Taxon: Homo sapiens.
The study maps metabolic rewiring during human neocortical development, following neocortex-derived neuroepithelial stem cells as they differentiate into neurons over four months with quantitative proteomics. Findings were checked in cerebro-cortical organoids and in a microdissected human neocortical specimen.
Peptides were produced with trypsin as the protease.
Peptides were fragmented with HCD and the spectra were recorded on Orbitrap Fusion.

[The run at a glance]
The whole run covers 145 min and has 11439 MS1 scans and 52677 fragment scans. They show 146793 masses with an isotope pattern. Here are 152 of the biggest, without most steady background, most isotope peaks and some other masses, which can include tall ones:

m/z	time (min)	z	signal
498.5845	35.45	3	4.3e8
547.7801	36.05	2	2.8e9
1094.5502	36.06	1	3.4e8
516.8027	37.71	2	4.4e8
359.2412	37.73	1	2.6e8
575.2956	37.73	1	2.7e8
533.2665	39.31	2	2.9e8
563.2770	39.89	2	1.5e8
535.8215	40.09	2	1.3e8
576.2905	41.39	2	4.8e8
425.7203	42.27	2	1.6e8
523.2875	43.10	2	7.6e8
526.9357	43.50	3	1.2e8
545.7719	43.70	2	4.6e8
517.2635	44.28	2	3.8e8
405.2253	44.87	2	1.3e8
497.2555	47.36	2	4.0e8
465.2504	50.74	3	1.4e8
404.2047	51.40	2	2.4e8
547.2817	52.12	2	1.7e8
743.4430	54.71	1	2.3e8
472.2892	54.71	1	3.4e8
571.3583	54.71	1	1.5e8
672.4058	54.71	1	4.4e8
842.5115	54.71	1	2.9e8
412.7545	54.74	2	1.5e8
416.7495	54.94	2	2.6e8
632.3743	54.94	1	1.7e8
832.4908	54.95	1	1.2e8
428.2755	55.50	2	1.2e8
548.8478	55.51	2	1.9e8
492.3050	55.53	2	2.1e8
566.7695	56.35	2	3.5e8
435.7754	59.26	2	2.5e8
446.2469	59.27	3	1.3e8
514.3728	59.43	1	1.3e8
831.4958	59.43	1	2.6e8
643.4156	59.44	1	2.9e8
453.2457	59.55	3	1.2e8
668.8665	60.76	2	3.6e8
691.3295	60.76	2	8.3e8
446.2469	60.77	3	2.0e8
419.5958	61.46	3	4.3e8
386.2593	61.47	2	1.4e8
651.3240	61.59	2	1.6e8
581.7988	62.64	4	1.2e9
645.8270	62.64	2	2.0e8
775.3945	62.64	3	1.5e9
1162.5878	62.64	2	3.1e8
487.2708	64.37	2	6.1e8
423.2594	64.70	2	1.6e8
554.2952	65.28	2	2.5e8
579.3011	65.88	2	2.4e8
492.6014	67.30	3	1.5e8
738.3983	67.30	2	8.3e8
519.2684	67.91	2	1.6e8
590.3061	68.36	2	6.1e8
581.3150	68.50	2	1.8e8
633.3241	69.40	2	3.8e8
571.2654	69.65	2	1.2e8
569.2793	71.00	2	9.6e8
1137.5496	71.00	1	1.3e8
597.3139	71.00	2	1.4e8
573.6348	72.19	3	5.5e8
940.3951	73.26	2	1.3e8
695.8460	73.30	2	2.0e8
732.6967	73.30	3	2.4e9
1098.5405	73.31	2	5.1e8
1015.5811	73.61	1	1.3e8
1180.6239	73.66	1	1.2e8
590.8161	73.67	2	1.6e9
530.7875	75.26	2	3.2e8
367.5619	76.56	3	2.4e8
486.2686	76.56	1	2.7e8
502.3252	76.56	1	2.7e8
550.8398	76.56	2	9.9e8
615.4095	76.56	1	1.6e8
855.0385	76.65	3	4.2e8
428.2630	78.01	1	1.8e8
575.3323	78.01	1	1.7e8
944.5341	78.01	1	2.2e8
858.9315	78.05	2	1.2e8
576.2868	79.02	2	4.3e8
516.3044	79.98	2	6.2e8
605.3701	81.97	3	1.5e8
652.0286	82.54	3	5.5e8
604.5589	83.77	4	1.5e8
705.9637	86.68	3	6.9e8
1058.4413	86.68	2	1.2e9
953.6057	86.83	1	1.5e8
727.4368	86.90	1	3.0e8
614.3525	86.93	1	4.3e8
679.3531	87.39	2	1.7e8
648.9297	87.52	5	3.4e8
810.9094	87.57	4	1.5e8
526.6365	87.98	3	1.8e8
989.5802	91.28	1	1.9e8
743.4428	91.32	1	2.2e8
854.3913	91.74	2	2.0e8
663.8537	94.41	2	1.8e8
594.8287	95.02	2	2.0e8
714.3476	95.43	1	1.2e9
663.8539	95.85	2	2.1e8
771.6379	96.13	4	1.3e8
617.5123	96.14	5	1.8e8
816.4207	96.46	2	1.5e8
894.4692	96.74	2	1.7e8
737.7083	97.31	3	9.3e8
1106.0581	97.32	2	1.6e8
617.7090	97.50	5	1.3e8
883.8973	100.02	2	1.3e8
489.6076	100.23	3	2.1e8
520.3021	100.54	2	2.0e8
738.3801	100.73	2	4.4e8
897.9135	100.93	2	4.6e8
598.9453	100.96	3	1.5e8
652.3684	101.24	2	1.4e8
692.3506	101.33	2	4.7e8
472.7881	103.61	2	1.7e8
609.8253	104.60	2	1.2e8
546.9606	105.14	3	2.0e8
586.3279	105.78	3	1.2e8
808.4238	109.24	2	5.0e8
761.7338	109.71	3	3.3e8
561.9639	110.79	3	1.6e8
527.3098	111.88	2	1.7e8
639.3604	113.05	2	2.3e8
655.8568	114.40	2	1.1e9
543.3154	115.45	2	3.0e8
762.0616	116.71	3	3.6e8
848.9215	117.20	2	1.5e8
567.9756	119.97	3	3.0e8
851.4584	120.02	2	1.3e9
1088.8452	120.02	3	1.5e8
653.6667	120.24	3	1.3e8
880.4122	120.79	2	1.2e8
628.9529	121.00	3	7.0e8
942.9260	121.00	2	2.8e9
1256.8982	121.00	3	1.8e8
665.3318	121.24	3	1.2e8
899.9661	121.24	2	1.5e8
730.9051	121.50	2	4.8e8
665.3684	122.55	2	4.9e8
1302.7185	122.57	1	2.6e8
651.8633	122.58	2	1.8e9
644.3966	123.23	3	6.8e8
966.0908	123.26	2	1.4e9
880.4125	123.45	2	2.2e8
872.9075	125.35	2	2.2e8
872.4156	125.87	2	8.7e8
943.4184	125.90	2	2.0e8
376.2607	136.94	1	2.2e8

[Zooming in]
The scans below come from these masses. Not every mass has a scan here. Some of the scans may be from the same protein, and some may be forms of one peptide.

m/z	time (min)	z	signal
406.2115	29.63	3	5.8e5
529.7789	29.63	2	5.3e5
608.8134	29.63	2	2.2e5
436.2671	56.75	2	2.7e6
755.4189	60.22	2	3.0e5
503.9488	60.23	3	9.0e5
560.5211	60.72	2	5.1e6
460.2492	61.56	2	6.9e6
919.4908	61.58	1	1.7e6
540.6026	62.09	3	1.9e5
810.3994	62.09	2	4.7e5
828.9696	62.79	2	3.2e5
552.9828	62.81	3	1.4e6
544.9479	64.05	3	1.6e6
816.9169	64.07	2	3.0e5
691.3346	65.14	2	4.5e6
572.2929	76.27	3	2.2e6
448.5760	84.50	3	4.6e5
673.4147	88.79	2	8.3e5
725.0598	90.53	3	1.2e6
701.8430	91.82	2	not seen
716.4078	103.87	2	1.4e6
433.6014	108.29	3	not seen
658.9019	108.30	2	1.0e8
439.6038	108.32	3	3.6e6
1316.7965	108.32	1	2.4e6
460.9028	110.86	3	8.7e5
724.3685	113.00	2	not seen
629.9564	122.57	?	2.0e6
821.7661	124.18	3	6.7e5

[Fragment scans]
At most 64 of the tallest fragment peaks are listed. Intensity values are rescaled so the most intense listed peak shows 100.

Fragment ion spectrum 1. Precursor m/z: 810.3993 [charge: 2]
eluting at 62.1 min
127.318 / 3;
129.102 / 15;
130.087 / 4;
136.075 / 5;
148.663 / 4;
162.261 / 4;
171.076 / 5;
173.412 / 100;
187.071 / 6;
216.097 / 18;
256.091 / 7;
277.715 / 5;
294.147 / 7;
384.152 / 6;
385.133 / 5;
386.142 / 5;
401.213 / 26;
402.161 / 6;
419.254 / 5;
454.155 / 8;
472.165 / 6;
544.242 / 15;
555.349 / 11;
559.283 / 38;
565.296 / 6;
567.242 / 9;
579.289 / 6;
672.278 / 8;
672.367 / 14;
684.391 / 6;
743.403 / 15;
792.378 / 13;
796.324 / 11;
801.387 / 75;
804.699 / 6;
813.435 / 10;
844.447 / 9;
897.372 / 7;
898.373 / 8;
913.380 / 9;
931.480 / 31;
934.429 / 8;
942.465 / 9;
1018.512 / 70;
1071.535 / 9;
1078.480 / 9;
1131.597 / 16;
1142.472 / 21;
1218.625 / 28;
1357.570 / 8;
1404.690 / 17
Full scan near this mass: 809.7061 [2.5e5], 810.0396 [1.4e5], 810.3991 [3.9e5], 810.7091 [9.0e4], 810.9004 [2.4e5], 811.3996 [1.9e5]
Peak identities: 401.213 is y3, 559.283 is y5, 672.367 is y6, 743.403 is y7, 844.447 is y8, 931.480 is y9, 1018.512 is y10, 1131.597 is y11, 1218.625 is y12, 1404.690 is y14, 216.097 is b2, 402.161 is b4, 256.091 is b3-NH3, 384.152 is b4-H2O, 385.133 is b4-NH3, 472.165 is b5-NH3, 672.278 is b7-NH3, 801.387 is p-H2O++, 187.071 is GE internal
Candidate: QSGESLSSTALGTPER - 99%
Protein: Transcription factor SOX-5 (SOX5, P35711)
Likely interfering peptide: KIAELEEEQSQGSTTNSDWM[+15.9949]K/3 at m/z 809.71, with 294.147 is y2, 555.349 is b5, 684.391 is b6, 796.324 is y6, 813.435 is b7, 897.372 is y7, 1142.472 is y10, 1357.570 is y12

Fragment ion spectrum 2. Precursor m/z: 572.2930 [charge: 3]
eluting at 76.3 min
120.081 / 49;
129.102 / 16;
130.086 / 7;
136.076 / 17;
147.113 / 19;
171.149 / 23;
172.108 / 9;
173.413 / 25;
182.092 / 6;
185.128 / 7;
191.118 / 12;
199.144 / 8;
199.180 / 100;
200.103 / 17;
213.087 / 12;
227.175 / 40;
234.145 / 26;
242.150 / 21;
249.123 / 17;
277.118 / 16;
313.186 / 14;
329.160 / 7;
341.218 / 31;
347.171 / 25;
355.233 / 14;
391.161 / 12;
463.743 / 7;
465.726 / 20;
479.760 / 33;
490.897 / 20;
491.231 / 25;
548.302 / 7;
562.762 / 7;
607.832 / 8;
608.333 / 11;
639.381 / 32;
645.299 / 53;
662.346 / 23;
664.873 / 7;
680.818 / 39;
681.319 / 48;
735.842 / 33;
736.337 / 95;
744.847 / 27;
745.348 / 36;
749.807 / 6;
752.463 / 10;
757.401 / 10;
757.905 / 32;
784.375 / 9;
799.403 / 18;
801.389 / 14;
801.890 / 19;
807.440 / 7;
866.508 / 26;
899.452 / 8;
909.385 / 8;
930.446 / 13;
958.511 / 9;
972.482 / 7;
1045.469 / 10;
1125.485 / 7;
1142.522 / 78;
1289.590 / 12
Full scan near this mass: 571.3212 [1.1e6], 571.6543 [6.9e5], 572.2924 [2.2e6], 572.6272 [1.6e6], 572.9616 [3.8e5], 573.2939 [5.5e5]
Peak identities: 147.113 is y1, 234.145 is y2, 548.302 is y5, 662.346 is y6, 799.403 is y7, 930.446 is y8, 465.726 is y8++, 1045.469 is y9, 1142.522 is y10, 1289.590 is y11, 645.299 is y11++, 680.818 is y12++, 744.847 is y13++, 801.389 is y14++, 227.175 is b2, 355.233 is b3, 129.102 is y1-H2O, 130.086 is y1-NH3, 562.762 is y10-H2O++, 735.842 is y13-H2O++, 736.337 is y13-NH3++, 199.180 is a2, 172.108 is QA-CO internal, 200.103 is QA internal, 213.087 is PD internal, 242.150 is LQ internal, 313.186 is LQA internal, 347.171 is QAF internal, 120.081 is immonium F, 681.319 is y12++ M+1, 745.348 is y13++ M+1, 801.890 is y14++ M+1
Candidate: ILQAFPDMHNSNISK - 99%
Protein: Transcription factor SOX-5 (SOX5, P35711) (or a close relative)

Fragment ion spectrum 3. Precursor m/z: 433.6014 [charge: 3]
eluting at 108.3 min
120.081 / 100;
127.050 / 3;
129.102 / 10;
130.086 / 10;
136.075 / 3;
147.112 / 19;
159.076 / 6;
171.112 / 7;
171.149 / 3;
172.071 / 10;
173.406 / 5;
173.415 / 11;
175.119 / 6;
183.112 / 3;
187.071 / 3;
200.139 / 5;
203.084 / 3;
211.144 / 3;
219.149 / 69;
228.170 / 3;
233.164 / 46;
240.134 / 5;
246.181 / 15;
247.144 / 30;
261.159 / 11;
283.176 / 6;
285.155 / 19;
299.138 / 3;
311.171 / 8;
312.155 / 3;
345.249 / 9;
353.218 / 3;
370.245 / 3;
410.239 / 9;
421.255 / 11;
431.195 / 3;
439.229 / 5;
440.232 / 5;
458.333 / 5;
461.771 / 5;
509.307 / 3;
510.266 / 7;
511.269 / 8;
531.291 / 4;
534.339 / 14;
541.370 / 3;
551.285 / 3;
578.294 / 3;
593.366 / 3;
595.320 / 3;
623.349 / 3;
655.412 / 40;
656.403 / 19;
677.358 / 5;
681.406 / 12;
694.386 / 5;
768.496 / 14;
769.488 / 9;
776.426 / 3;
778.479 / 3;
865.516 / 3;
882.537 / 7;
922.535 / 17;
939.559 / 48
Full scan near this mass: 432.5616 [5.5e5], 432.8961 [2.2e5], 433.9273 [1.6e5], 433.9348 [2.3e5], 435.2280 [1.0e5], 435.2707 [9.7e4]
Peak identities: 147.112 is y1, 246.181 is y2, 345.249 is y3, 458.333 is y4, 541.370 is y5, 655.412 is y6, 768.496 is y7, 882.537 is y8, 939.559 is y9, 247.144 is b2, 531.291 is b5, 129.102 is y1-H2O, 130.086 is y1-NH3, 228.170 is y2-H2O, 865.516 is y8-NH3, 922.535 is y9-NH3, 461.771 is y9-NH3++, 219.149 is a2, 171.112 is IG internal, 172.071 is GN internal, 233.164 is FI-CO internal, 261.159 is FI internal, 285.155 is IGN internal, 311.171 is LNT[-18.0106] internal, 410.239 is NT[-18.0106]LV internal, 120.081 is immonium F
Candidate: VFIGNLNT[-18.0106]LVVK - 90%
Protein: Heterogeneous nuclear ribonucleoproteins C1/C2 (HNRNPC, P07910) (or a close relative)

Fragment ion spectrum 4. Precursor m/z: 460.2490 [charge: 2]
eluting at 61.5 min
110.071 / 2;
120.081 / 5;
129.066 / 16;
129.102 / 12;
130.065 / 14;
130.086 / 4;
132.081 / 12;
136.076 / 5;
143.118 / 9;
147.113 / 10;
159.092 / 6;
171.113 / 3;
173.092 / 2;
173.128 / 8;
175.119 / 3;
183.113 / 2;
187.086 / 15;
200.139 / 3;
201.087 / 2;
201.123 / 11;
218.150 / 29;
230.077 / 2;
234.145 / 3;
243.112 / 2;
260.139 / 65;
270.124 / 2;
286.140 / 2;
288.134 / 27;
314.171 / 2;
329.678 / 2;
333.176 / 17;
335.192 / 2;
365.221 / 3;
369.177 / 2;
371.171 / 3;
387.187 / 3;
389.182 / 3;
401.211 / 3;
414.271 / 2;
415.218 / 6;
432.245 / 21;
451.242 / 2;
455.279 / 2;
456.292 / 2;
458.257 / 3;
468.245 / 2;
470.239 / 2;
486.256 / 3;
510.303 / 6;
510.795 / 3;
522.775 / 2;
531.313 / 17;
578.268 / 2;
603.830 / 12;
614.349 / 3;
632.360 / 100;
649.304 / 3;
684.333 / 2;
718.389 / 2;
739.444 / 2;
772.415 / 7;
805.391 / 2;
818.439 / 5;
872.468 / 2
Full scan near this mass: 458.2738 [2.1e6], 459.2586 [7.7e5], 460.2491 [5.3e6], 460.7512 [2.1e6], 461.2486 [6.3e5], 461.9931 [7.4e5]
Peak identities: 147.113 is y1, 218.150 is y2, 333.176 is y3, 432.245 is y4, 531.313 is y5, 632.360 is y6, 818.439 is y7, 288.134 is b2, 389.182 is b3, 129.102 is y1-H2O, 130.086 is y1-NH3, 200.139 is y2-H2O, 201.123 is y2-NH3, 415.218 is y4-NH3, 614.349 is y6-H2O, 401.211 is y7-NH3++, 270.124 is b2-H2O, 371.171 is b3-H2O, 470.239 is b4-H2O, 684.333 is b6-H2O, 260.139 is a2, 451.242 is p-H2O++, 286.140 is VDA internal, 314.171 is VVD internal, 159.092 is immonium W
Candidate: TWTVVDAK - 99%
Protein: X-ray repair cross-complementing protein 5 (XRCC5, P13010)

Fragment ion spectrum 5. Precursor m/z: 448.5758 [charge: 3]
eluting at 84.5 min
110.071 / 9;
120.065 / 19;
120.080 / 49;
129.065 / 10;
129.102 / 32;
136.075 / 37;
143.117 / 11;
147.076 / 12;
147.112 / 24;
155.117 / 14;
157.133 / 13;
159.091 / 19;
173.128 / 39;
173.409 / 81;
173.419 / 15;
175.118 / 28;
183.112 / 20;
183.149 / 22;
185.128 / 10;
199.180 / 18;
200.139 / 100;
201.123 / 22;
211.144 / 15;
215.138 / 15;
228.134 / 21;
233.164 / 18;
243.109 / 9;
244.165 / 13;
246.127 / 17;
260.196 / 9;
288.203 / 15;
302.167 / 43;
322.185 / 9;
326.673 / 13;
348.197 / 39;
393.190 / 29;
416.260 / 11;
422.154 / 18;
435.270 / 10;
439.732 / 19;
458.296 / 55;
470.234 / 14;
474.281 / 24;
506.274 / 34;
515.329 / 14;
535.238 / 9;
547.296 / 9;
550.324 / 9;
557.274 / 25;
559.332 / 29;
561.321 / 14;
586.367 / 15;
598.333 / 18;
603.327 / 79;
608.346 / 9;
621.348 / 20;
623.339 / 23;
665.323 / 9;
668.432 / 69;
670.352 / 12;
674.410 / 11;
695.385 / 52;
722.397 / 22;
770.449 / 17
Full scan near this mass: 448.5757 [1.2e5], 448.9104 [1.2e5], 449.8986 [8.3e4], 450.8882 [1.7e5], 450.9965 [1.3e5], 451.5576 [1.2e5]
Peak identities: 175.118 is y1, 393.190 is y3, 506.274 is y4, 603.327 is y5, 302.167 is y5++, 243.109 is b2, 470.234 is b4, 670.352 is b6
Candidate: QNINLSAPIMSR - 99%
Protein: DNA replication licensing factor MCM6 (MCM6, Q14566)
Likely interfering peptide: LSTLC[+57.0215]PSAVLQR/3 at m/z 448.92, with 201.123 is b2, 416.260 is y3, 515.329 is y4, 586.367 is y5, 770.449 is y7

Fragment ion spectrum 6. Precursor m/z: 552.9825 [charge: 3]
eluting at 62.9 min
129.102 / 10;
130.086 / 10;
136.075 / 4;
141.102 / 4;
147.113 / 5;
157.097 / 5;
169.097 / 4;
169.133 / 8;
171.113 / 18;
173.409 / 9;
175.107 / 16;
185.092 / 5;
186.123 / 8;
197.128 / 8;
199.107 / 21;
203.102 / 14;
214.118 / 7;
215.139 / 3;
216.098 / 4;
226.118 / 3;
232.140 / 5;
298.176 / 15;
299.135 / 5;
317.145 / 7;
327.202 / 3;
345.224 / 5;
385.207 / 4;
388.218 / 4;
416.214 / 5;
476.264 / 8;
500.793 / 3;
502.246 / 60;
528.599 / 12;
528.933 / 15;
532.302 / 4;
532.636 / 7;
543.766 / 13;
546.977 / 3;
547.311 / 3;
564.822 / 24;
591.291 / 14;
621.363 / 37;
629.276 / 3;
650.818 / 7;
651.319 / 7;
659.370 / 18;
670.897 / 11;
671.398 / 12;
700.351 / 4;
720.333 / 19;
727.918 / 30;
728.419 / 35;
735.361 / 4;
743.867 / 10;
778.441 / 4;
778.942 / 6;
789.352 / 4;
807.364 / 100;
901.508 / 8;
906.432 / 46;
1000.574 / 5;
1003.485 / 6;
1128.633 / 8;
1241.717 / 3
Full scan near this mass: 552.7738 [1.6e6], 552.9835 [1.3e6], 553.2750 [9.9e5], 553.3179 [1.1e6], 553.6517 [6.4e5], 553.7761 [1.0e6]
Peak identities: 147.113 is y1, 659.370 is y7, 901.508 is y9, 1000.574 is y10, 500.793 is y10++, 1128.633 is y12, 564.822 is y12++, 1241.717 is y13, 621.363 is y13++, 670.897 is y14++, 727.918 is y15++, 778.441 is y16++, 203.102 is b2, 317.145 is b3, 416.214 is b4, 129.102 is y1-H2O, 130.086 is y1-NH3, 186.123 is y2-H2O, 185.092 is b2-H2O, 299.135 is b3-H2O, 175.107 is a2, 388.218 is a4, 546.977 is p-H2O+++, 216.098 is SAG internal, 298.176 is PLS internal, 327.202 is NVL internal, 385.207 is PLSS internal, 547.311 is p-H2O+++ M+1, 671.398 is y14++ M+1, 728.419 is y15++ M+1, 778.942 is y16++ M+1
Candidate: TTNVLGAVNKPLSSAGK - 99%
Protein: Sister chromatid cohesion protein PDS5 homolog B (PDS5B, Q9NTI5)

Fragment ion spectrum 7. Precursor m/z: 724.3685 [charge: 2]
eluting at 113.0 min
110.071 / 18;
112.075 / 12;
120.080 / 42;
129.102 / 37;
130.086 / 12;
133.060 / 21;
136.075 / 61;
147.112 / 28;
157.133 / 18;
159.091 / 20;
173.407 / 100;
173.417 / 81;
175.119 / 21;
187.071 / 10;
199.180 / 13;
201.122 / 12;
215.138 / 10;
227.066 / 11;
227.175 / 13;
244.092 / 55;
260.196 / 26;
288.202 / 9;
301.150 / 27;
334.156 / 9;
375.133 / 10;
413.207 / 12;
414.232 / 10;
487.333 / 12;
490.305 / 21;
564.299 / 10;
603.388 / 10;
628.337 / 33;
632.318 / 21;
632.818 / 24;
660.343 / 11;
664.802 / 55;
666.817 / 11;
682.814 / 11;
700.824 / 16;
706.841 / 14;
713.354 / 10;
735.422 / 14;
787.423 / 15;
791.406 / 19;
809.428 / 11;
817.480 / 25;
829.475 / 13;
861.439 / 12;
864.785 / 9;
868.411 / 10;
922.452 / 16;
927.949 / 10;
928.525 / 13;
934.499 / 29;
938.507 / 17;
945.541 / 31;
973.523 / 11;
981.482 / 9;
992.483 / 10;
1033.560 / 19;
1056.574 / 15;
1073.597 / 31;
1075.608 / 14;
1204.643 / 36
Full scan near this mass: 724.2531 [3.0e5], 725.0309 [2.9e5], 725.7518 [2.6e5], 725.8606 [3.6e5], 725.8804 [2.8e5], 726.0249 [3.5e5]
Peak identities: 147.112 is y1, 260.196 is y2, 490.305 is y4, 603.388 is y5, 817.480 is y7, 945.541 is y8, 1073.597 is y9, 1204.643 is y10, 244.092 is b2, 375.133 is b3, 129.102 is y1-H2O, 130.086 is y1-NH3, 1056.574 is y9-NH3, 227.066 is b2-NH3
Candidate: DQMQQDVIMVLK - 99%
Protein: Neurobeachin (NBEA, Q8NFP9)

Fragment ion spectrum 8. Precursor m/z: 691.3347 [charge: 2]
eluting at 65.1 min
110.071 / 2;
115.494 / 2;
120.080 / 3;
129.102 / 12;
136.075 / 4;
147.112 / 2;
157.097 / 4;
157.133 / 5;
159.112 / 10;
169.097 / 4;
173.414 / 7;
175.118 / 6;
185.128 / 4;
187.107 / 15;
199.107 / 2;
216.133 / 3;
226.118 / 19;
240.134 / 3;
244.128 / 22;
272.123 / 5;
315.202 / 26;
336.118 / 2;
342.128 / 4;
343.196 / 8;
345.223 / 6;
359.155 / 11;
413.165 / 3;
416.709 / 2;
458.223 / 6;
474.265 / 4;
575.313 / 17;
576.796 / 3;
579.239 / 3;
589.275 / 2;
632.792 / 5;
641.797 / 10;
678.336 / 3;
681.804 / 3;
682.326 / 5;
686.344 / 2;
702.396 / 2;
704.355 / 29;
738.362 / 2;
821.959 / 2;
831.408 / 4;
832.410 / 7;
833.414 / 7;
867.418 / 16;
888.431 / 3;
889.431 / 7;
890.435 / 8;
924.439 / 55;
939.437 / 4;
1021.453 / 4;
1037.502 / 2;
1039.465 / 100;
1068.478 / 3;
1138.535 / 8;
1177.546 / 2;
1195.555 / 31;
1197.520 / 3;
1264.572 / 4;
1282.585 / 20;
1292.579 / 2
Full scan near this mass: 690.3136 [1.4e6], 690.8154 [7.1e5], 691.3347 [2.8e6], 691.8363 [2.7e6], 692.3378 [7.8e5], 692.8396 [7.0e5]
Peak identities: 175.118 is y1, 345.223 is y3, 474.265 is y4, 575.313 is y5, 704.355 is y6, 867.418 is y7, 924.439 is y8, 1039.465 is y9, 1138.535 is y10, 1195.555 is y11, 1282.585 is y12, 641.797 is y12++, 187.107 is b2, 244.128 is b3, 343.196 is b4, 458.223 is b5, 686.344 is y6-H2O, 1021.453 is y9-H2O, 1177.546 is y11-H2O, 589.275 is y11-H2O++, 1264.572 is y12-H2O, 632.792 is y12-H2O++, 169.097 is b2-H2O, 226.118 is b3-H2O, 159.112 is a2, 216.133 is a3, 315.202 is a4, 682.326 is p-H2O++, 129.102 is GV-CO internal, 157.097 is GV internal, 272.123 is GVD internal, 336.118 is DGY internal, 359.155 is SGVD internal, 136.075 is immonium Y
Candidate: VSGVDGYETEGIR - 99%
Protein: DNA replication licensing factor MCM6 (MCM6, Q14566)

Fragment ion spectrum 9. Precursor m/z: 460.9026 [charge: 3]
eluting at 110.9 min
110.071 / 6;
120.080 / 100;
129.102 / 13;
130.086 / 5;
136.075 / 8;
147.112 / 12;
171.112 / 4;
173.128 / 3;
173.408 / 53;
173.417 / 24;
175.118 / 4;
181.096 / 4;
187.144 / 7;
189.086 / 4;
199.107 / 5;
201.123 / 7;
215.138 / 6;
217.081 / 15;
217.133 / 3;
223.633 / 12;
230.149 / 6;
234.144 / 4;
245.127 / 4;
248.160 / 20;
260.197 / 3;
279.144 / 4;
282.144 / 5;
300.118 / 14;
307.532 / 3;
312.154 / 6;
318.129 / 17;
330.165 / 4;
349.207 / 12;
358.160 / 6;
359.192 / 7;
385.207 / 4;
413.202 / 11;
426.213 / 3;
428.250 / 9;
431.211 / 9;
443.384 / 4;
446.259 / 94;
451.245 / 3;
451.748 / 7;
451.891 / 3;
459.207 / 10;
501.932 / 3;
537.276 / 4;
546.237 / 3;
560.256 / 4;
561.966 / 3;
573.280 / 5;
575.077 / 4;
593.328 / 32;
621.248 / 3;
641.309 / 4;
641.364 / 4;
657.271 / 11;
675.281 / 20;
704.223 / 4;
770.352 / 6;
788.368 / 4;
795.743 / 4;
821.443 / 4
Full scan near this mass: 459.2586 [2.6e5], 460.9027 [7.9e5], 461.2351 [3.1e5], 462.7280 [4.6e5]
Peak identities: 147.112 is y1, 248.160 is y2, 349.207 is y3, 446.259 is y4, 223.633 is y4++, 593.328 is y5, 821.443 is y7, 217.081 is b2, 318.129 is b3, 431.211 is b4, 560.256 is b5, 675.281 is b6, 788.368 is b7, 129.102 is y1-H2O, 130.086 is y1-NH3, 230.149 is y2-H2O, 428.250 is y4-H2O, 300.118 is b3-H2O, 413.202 is b4-H2O, 657.271 is b6-H2O, 770.352 is b7-H2O, 189.086 is a2, 171.112 is PT-CO internal, 181.096 is PT-H2O internal, 187.144 is TL-CO internal, 199.107 is PT internal, 215.138 is TL internal, 217.133 is FP-CO internal, 245.127 is FP internal, 312.154 is DTL-H2O internal, 330.165 is DTL internal, 358.160 is LED internal, 459.207 is DTLE internal, 120.080 is immonium F
Candidate: TDTLEDLFPTTK - 99%
Protein: X-ray repair cross-complementing protein 5 (XRCC5, P13010)

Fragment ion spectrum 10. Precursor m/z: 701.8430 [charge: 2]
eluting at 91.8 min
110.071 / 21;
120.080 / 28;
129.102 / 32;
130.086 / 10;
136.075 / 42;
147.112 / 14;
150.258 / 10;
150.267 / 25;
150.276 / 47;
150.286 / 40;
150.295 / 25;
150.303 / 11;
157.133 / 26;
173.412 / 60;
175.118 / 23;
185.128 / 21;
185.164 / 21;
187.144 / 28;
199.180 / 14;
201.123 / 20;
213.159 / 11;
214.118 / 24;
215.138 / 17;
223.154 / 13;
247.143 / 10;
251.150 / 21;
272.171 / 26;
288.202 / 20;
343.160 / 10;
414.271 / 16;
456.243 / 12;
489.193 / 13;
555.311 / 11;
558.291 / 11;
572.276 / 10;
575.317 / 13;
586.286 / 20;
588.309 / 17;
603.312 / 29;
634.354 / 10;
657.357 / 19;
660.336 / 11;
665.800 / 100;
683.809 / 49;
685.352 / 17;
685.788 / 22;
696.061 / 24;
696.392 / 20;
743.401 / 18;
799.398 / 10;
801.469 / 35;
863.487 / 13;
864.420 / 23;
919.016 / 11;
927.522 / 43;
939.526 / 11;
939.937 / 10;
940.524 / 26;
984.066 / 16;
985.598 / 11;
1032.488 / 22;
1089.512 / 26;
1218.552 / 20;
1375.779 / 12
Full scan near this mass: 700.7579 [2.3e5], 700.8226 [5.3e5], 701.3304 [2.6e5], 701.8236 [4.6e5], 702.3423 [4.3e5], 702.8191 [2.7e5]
Peak identities: 175.118 is y1, 272.171 is y2, 1032.488 is y8, 1089.512 is y9, 1218.552 is y10, 185.128 is b2, 157.133 is a2, 120.080 is immonium F
Candidate: ALEGPENC[+57.0215]LFPR - 90%
Protein: Neurobeachin (NBEA, Q8NFP9)

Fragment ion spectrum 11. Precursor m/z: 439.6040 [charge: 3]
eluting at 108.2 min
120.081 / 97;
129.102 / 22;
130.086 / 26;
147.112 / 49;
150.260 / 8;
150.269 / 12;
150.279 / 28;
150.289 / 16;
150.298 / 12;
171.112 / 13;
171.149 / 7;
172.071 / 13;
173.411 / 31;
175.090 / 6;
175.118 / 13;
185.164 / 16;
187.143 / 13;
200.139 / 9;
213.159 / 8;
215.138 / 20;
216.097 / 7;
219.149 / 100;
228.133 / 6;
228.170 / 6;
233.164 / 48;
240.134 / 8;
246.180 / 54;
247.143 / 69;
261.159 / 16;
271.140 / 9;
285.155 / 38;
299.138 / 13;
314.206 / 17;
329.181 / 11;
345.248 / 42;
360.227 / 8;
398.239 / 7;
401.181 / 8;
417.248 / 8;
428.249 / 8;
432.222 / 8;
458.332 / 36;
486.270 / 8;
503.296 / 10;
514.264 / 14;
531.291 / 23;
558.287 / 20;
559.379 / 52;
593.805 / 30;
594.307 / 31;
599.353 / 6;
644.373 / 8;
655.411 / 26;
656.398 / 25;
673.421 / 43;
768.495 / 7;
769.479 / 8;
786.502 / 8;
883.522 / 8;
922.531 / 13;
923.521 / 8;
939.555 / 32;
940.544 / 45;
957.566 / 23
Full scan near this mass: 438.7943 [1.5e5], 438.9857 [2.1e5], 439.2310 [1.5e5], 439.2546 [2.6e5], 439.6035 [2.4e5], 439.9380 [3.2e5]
Compared with scan 3, the neutral mass is about 18.01 Da heavier. Shared peaks include scan 3's b2, b5, y1, y2, y3 and y4. Shifted by that mass: scan 3's y5 to 559.379, y6 to 673.421, y7 to 786.502, y9 to 957.566.
Peak identities: 147.112 is y1, 246.180 is y2, 345.248 is y3, 458.332 is y4, 559.379 is y5, 673.421 is y6, 786.502 is y7, 957.566 is y9, 247.143 is b2, 360.227 is b3, 417.248 is b4, 531.291 is b5, 644.373 is b6, 129.102 is y1-H2O, 130.086 is y1-NH3, 228.170 is y2-H2O, 655.411 is y6-H2O, 656.398 is y6-NH3, 768.495 is y7-H2O, 769.479 is y7-NH3, 883.522 is y8-NH3, 939.555 is y9-H2O, 940.544 is y9-NH3, 514.264 is b5-NH3, 219.149 is a2, 503.296 is a5, 171.112 is IG internal, 172.071 is GN internal, 185.164 is LV-CO internal, 187.143 is TL-CO internal, 200.139 is NL-CO internal, 213.159 is LV internal, 215.138 is TL internal, 216.097 is NT internal, 228.133 is NL internal, 233.164 is FI-CO internal, 261.159 is FI internal, 285.155 is IGN internal, 314.206 is TLV internal, 329.181 is LNT internal, 398.239 is IGNL internal, 428.249 is NTLV internal, 432.222 is FIGN internal, 120.081 is immonium F
Candidate: VFIGNLNTLVVK - 99%
Protein: Heterogeneous nuclear ribonucleoproteins C1/C2 (HNRNPC, P07910) (or a close relative)

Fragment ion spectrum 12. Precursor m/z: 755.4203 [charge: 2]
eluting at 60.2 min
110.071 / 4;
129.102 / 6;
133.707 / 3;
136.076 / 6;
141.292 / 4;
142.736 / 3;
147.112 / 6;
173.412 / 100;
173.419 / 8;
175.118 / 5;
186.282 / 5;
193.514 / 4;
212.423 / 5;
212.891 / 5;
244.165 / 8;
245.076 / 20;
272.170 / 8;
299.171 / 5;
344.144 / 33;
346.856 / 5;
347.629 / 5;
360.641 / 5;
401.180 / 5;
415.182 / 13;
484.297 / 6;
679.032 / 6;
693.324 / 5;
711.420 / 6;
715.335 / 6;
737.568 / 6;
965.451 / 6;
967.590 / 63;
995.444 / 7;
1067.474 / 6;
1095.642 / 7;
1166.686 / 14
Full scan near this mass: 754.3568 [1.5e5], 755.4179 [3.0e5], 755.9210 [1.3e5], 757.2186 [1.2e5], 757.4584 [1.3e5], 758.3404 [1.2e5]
Peak identities: 147.112 is y1, 244.165 is y2, 967.590 is y9, 484.297 is y9++, 1095.642 is y10, 1166.686 is y11, 245.076 is b2, 344.144 is b3, 415.182 is b4, 129.102 is y1-H2O, 299.171 is VAQ internal
Candidate: DEVAQPLNLSAKPK - 90%
Protein: Transcription factor SOX-5 (SOX5, P35711)

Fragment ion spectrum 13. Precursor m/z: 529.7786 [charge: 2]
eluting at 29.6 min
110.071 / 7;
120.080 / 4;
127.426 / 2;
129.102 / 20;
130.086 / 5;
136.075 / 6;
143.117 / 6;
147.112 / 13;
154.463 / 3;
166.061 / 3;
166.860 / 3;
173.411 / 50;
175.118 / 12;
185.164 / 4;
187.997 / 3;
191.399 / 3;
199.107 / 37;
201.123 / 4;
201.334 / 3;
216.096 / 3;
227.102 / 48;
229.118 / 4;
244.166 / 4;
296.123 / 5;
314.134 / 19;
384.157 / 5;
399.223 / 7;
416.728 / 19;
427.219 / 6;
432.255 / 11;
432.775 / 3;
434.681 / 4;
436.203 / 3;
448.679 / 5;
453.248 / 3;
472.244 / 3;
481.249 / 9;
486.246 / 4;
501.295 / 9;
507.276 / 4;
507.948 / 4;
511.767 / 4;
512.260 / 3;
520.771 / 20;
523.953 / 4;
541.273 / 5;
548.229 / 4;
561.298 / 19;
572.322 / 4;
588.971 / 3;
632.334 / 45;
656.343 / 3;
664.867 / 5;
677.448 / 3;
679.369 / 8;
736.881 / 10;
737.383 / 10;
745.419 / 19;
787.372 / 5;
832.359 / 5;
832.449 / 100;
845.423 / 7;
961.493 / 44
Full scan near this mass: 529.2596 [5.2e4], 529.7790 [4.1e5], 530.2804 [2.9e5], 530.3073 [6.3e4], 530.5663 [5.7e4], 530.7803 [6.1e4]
Peak identities: 175.118 is y1, 432.255 is y3, 561.298 is y4, 632.334 is y5, 745.419 is y6, 832.449 is y7, 416.728 is y7++, 961.493 is y8, 481.249 is y8++, 227.102 is b2, 314.134 is b3, 427.219 is b4, 472.244 is y8-H2O++, 296.123 is b3-H2O, 737.383 is b7-H2O, 199.107 is a2, 399.223 is a4, 520.771 is p-H2O++, 201.123 is SL internal
Candidate: PESLAEKER - 99%
Protein: Transcription factor SOX-5 (SOX5, P35711) (or a close relative)

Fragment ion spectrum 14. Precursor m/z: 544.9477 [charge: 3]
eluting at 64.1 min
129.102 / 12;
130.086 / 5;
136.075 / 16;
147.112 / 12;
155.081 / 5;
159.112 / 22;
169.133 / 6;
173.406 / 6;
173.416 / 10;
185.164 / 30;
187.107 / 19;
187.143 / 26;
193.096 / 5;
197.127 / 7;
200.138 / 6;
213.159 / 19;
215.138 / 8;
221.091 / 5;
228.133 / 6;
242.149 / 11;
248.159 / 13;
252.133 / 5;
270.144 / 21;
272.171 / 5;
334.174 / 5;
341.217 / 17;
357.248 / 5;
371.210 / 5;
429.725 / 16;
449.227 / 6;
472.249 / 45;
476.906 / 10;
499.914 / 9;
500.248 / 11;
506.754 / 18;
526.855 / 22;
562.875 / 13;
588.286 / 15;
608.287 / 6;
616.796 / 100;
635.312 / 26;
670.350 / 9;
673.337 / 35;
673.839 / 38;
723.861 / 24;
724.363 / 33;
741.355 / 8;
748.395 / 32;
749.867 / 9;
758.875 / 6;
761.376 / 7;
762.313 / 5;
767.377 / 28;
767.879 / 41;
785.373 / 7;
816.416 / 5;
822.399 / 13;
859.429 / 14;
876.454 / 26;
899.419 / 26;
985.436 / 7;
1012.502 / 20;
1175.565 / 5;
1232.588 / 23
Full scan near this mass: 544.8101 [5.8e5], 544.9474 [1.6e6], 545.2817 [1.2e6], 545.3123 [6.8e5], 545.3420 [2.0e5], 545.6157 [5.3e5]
Peak identities: 147.112 is y1, 248.159 is y2, 670.350 is y6, 785.373 is y7, 899.419 is y8, 1012.502 is y9, 506.754 is y9++, 1175.565 is y10, 588.286 is y10++, 1232.588 is y11, 616.796 is y11++, 673.337 is y12++, 449.227 is y12+++, 723.861 is y13++, 767.377 is y14++, 187.107 is b2, 608.287 is b11++, 129.102 is y1-H2O, 130.086 is y1-NH3, 270.144 is b3-H2O, 159.112 is a2, 187.143 is TI-CO internal, 193.096 is GY-CO internal, 197.127 is TI-H2O internal, 200.138 is LN-CO internal, 215.138 is TI internal, 221.091 is GY internal, 228.133 is LN internal, 334.174 is IGY internal, 136.075 is immonium Y, 673.839 is y12++ M+1, 724.363 is y13++ M+1, 767.879 is y14++ M+1
Candidate: VSTIGYLNDHDAVTK - 99%
Protein: Transcription factor SOX-5 (SOX5, P35711)
Likely interfering peptide: VLQLYPNNK/2 at m/z 544.81, with 213.159 is b2, 341.217 is b3, 472.249 is y4, 635.312 is y5, 748.395 is y6, 876.454 is y7

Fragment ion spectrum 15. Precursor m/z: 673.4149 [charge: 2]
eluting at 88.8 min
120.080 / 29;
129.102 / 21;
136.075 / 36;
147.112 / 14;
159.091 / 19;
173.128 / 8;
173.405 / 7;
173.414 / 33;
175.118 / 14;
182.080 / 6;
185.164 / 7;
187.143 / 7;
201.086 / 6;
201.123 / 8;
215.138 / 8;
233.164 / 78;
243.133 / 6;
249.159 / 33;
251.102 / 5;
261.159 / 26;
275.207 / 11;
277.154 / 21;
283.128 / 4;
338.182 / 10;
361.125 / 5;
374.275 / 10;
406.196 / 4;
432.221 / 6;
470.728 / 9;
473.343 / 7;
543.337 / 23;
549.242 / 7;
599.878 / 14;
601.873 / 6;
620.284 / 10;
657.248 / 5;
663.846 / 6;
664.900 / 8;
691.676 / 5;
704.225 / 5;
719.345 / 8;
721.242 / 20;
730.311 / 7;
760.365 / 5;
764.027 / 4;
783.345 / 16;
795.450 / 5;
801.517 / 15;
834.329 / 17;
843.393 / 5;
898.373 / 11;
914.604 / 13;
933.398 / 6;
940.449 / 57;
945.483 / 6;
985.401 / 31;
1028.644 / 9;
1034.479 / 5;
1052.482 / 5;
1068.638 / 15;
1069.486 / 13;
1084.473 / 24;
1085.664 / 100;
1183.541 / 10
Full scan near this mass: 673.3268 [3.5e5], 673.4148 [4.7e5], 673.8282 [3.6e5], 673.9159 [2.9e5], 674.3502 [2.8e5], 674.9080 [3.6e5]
Peak identities: 147.112 is y1, 275.207 is y2, 374.275 is y3, 473.343 is y4, 801.517 is y7, 914.604 is y8, 1028.644 is y9, 1085.664 is y10, 543.337 is y10++, 599.878 is y11++, 261.159 is b2, 432.221 is b4, 129.102 is y1-H2O, 1068.638 is y10-NH3, 233.164 is a2, 664.900 is p-NH3++, 120.080 is immonium F
Candidate: FIGNLNTLVVKK - 99%
Protein: Heterogeneous nuclear ribonucleoproteins C1/C2 (HNRNPC, P07910) (or a close relative)

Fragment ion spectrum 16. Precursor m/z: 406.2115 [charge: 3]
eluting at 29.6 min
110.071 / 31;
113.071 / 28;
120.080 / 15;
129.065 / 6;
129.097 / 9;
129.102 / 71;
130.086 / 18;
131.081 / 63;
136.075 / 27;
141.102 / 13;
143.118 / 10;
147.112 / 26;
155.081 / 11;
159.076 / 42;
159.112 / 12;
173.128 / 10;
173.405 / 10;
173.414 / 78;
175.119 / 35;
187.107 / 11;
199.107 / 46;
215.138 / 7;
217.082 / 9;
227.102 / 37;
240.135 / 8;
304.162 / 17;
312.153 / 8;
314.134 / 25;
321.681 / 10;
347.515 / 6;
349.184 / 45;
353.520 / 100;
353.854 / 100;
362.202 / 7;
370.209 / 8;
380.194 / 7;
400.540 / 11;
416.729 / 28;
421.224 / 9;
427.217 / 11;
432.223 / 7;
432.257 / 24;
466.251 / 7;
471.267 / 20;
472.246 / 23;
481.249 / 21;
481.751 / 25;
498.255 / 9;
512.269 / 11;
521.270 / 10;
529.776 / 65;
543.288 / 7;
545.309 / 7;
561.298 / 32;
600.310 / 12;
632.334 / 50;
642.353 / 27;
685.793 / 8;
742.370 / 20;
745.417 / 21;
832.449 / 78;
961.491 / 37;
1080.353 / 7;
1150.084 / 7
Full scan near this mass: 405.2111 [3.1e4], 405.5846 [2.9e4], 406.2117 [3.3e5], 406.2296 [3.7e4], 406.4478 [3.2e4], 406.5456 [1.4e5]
Compared with scan 13, this peptide measures about 158.07 Da heavier. The two peak together, so the shorter may have broken off the longer in the ion source. Recurring here: scan 13's y3, y4, y5, y6, y7, y7++, y8 and y8++.
Peak identities: 175.119 is y1, 304.162 is y2, 432.257 is y3, 561.298 is y4, 632.334 is y5, 745.417 is y6, 832.449 is y7, 416.729 is y7++, 961.491 is y8, 481.249 is y8++, 529.776 is y9++, 353.520 is y9+++, 159.076 is b2, 543.288 is y4-H2O, 472.246 is y8-H2O++, 131.081 is a2, 314.134 is PES internal, 427.217 is PESL internal, 498.255 is PESLA internal, 353.854 is y9+++ M+1, 481.751 is y8++ M+1
Candidate: GTPESLAEKER - 99%
Protein: Transcription factor SOX-5 (SOX5, P35711) (or a close relative)

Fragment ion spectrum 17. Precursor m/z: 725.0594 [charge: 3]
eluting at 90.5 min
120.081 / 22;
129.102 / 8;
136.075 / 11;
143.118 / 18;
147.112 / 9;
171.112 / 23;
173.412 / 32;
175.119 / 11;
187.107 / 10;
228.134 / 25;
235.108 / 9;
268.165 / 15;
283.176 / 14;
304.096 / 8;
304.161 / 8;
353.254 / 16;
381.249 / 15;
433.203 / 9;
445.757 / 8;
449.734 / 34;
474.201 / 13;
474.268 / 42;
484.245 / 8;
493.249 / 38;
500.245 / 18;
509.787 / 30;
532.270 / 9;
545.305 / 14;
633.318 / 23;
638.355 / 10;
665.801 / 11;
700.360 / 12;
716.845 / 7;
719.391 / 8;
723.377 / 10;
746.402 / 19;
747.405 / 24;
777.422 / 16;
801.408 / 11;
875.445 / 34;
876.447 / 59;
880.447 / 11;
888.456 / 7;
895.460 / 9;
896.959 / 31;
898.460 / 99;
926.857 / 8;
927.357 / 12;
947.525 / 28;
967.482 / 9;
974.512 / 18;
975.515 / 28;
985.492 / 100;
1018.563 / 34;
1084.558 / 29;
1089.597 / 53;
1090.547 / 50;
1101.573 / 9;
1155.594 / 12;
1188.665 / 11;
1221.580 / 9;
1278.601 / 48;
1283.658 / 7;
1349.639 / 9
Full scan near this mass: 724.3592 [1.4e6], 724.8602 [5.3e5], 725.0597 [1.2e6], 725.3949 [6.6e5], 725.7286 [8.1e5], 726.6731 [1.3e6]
Peak identities: 147.112 is y1, 500.245 is y4, 700.360 is y6, 801.408 is y7, 898.460 is y8, 449.734 is y8++, 985.492 is y9, 493.249 is y9++, 1084.558 is y10, 1155.594 is y11, 1283.658 is y13, 896.959 is y18++, 268.165 is b3, 381.249 is b4, 777.422 is b8, 947.525 is b10, 1018.563 is b11, 1089.597 is b12, 1188.665 is b13, 129.102 is y1-H2O, 880.447 is y8-H2O, 967.482 is y9-H2O, 484.245 is y9-H2O++, 353.254 is a4, 187.107 is VS internal
Candidate: LPGIPQGNLGAAVSPTSIHTDK - 80% / PLGIPQGNLGAAVSPTSIHTDK - 15%
Protein: Transcription factor SOX-5 (SOX5, P35711), if the peptide is right
Likely interfering peptide: VAGMDVELTVEER/2 at m/z 724.36, with 171.112 is b2, 175.119 is y1, 228.134 is b3, 304.161 is y2, 433.203 is y3, 474.201 is b5, 532.270 is y4, 633.318 is y5, 746.402 is y6, 875.445 is y7, 974.512 is y8

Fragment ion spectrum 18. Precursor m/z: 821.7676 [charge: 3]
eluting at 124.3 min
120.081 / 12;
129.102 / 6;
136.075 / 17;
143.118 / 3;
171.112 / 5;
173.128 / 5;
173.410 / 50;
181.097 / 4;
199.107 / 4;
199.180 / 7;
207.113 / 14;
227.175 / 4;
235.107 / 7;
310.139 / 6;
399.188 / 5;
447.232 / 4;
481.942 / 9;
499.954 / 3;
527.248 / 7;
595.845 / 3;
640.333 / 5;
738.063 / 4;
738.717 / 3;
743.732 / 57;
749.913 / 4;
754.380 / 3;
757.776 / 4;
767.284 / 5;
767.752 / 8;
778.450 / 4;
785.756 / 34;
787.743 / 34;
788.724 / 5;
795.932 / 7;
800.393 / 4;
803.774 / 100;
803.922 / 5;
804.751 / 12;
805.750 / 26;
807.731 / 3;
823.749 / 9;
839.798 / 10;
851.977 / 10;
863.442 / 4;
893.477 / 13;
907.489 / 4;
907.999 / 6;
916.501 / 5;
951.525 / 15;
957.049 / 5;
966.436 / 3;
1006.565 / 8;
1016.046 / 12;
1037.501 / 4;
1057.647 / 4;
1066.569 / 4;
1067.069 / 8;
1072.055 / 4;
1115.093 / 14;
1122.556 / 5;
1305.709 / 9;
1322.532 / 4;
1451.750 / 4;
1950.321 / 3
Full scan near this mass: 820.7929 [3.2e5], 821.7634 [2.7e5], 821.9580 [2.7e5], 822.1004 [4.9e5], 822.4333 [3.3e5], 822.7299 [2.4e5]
Peak identities: 778.450 is y7, 893.477 is y8, 1006.565 is y9, 595.845 is y11++, 1305.709 is y12, 851.977 is y16++, 951.525 is y18++, 1016.046 is y19++, 1066.569 is y20++, 1115.093 is y21++, 743.732 is y21+++, 235.107 is b2, 129.102 is y1-H2O, 907.489 is y17-NH3++, 207.113 is a2, 399.188 is APTE internal, 527.248 is PTEAQ internal, 640.333 is PTEAQL internal, 136.075 is immonium Y, 907.999 is y17-NH3++ M+1, 1067.069 is y20++ M+1
Candidate: YAPTEAQLNAVDALIDSMSLAK[+14.0157]K - 35%
Protein: X-ray repair cross-complementing protein 5 (XRCC5, P13010), if the peptide is right

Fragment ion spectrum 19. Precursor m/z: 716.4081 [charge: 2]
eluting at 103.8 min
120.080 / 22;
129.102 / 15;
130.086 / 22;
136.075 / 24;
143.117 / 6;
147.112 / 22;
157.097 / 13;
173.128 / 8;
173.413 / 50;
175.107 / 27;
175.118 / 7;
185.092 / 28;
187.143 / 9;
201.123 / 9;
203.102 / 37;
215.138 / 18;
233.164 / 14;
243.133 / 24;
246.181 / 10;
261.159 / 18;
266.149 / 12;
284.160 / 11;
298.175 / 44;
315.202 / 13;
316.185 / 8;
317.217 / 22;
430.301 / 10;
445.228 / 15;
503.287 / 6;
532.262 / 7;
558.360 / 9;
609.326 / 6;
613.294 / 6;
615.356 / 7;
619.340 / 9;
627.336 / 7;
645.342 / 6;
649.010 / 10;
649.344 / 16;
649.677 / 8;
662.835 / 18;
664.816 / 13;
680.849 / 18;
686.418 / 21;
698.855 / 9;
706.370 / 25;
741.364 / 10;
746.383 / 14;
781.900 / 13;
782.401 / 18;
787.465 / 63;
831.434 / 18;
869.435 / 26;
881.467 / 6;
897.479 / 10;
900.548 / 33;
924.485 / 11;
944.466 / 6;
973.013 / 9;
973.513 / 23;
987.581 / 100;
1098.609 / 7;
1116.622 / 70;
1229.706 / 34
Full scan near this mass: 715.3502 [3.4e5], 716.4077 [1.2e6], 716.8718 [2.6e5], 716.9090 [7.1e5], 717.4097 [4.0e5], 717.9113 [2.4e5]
Peak identities: 147.112 is y1, 246.181 is y2, 317.217 is y3, 430.301 is y4, 558.360 is y5, 686.418 is y6, 787.465 is y7, 900.548 is y8, 987.581 is y9, 1116.622 is y10, 1229.706 is y11, 615.356 is y11++, 203.102 is b2, 316.185 is b3, 445.228 is b4, 532.262 is b5, 645.342 is b6, 746.383 is b7, 129.102 is y1-H2O, 130.086 is y1-NH3, 1098.609 is y10-H2O, 185.092 is b2-H2O, 298.175 is b3-H2O, 627.336 is b6-H2O, 175.107 is a2, 173.128 is SL-CO internal, 187.143 is TL-CO internal, 201.123 is SL internal, 215.138 is TL internal, 243.133 is LE internal
Candidate: TTLESLTQQLAVK - 99%
Protein: Transcription factor SOX-5 (SOX5, P35711)

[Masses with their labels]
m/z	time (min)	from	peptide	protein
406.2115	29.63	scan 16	GTPESLAEKER	SOX5 (or a close relative)
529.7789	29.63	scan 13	PESLAEKER	SOX5 (or a close relative)
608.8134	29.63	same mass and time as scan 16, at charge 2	GTPESLAEKER	SOX5 (or a close relative)
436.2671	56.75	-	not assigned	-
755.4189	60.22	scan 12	DEVAQPLNLSAKPK	SOX5
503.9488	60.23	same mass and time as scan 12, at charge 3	DEVAQPLNLSAKPK	SOX5
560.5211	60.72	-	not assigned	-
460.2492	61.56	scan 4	TWTVVDAK	XRCC5
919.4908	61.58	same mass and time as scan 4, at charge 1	TWTVVDAK	XRCC5
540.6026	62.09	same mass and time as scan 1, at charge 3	QSGESLSSTALGTPER	SOX5
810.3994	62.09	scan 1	QSGESLSSTALGTPER	SOX5
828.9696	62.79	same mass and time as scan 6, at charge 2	TTNVLGAVNKPLSSAGK	PDS5B
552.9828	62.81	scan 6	TTNVLGAVNKPLSSAGK	PDS5B
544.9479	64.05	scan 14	VSTIGYLNDHDAVTK	SOX5
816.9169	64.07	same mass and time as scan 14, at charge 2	VSTIGYLNDHDAVTK	SOX5
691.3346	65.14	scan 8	VSGVDGYETEGIR	MCM6
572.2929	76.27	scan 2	ILQAFPDMHNSNISK	SOX5 (or a close relative)
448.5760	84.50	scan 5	QNINLSAPIMSR	MCM6
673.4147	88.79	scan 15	FIGNLNTLVVKK	HNRNPC (or a close relative)
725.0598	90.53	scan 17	LPGIPQGNLGAAVSPTSIHTDK (uncertain)	SOX5, if the peptide is right
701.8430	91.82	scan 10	ALEGPENC[+57.0215]LFPR	NBEA
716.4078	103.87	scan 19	TTLESLTQQLAVK	SOX5
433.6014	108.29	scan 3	VFIGNLNT[-18.0106]LVVK	HNRNPC (or a close relative)
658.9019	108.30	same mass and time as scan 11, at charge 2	VFIGNLNTLVVK	HNRNPC (or a close relative)
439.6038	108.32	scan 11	VFIGNLNTLVVK	HNRNPC (or a close relative)
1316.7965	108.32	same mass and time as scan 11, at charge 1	VFIGNLNTLVVK	HNRNPC (or a close relative)
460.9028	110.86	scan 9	TDTLEDLFPTTK	XRCC5
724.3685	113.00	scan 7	DQMQQDVIMVLK	NBEA
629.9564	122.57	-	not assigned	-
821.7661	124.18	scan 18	YAPTEAQLNAVDALIDSMSLAK[+14.0157]K (only a guess)	XRCC5, if the peptide is right

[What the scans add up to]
- Scans 1, 2, 12, 13, 14, 16 and 19: 7 peptides of Transcription factor SOX-5 (SOX5, P35711). These scans cover residues 119-134, 190-200, 389-402, 444-458, 499-511 and 574-588 of its 763 residues. 3 of the peptides could also come from a close relative. Scan 17 may belong here too.
- Scans 3, 11 and 15: 2 peptides of Heterogeneous nuclear ribonucleoproteins C1/C2 (HNRNPC, P07910). These scans cover residues 18-30 of its 306 residues. Each could also come from a close relative.
- Scans 4 and 9: 2 peptides of X-ray repair cross-complementing protein 5 (XRCC5, P13010). These scans cover residues 275-282 and 470-481 of its 732 residues. Scan 18 may belong here too.
- Scans 5 and 8: 2 peptides of DNA replication licensing factor MCM6 (MCM6, Q14566). These scans cover residues 270-282 and 518-529 of its 821 residues.
- Scans 7 and 10: 2 peptides of Neurobeachin (NBEA, Q8NFP9). These scans cover residues 2581-2592 and 2816-2827 of its 2946 residues.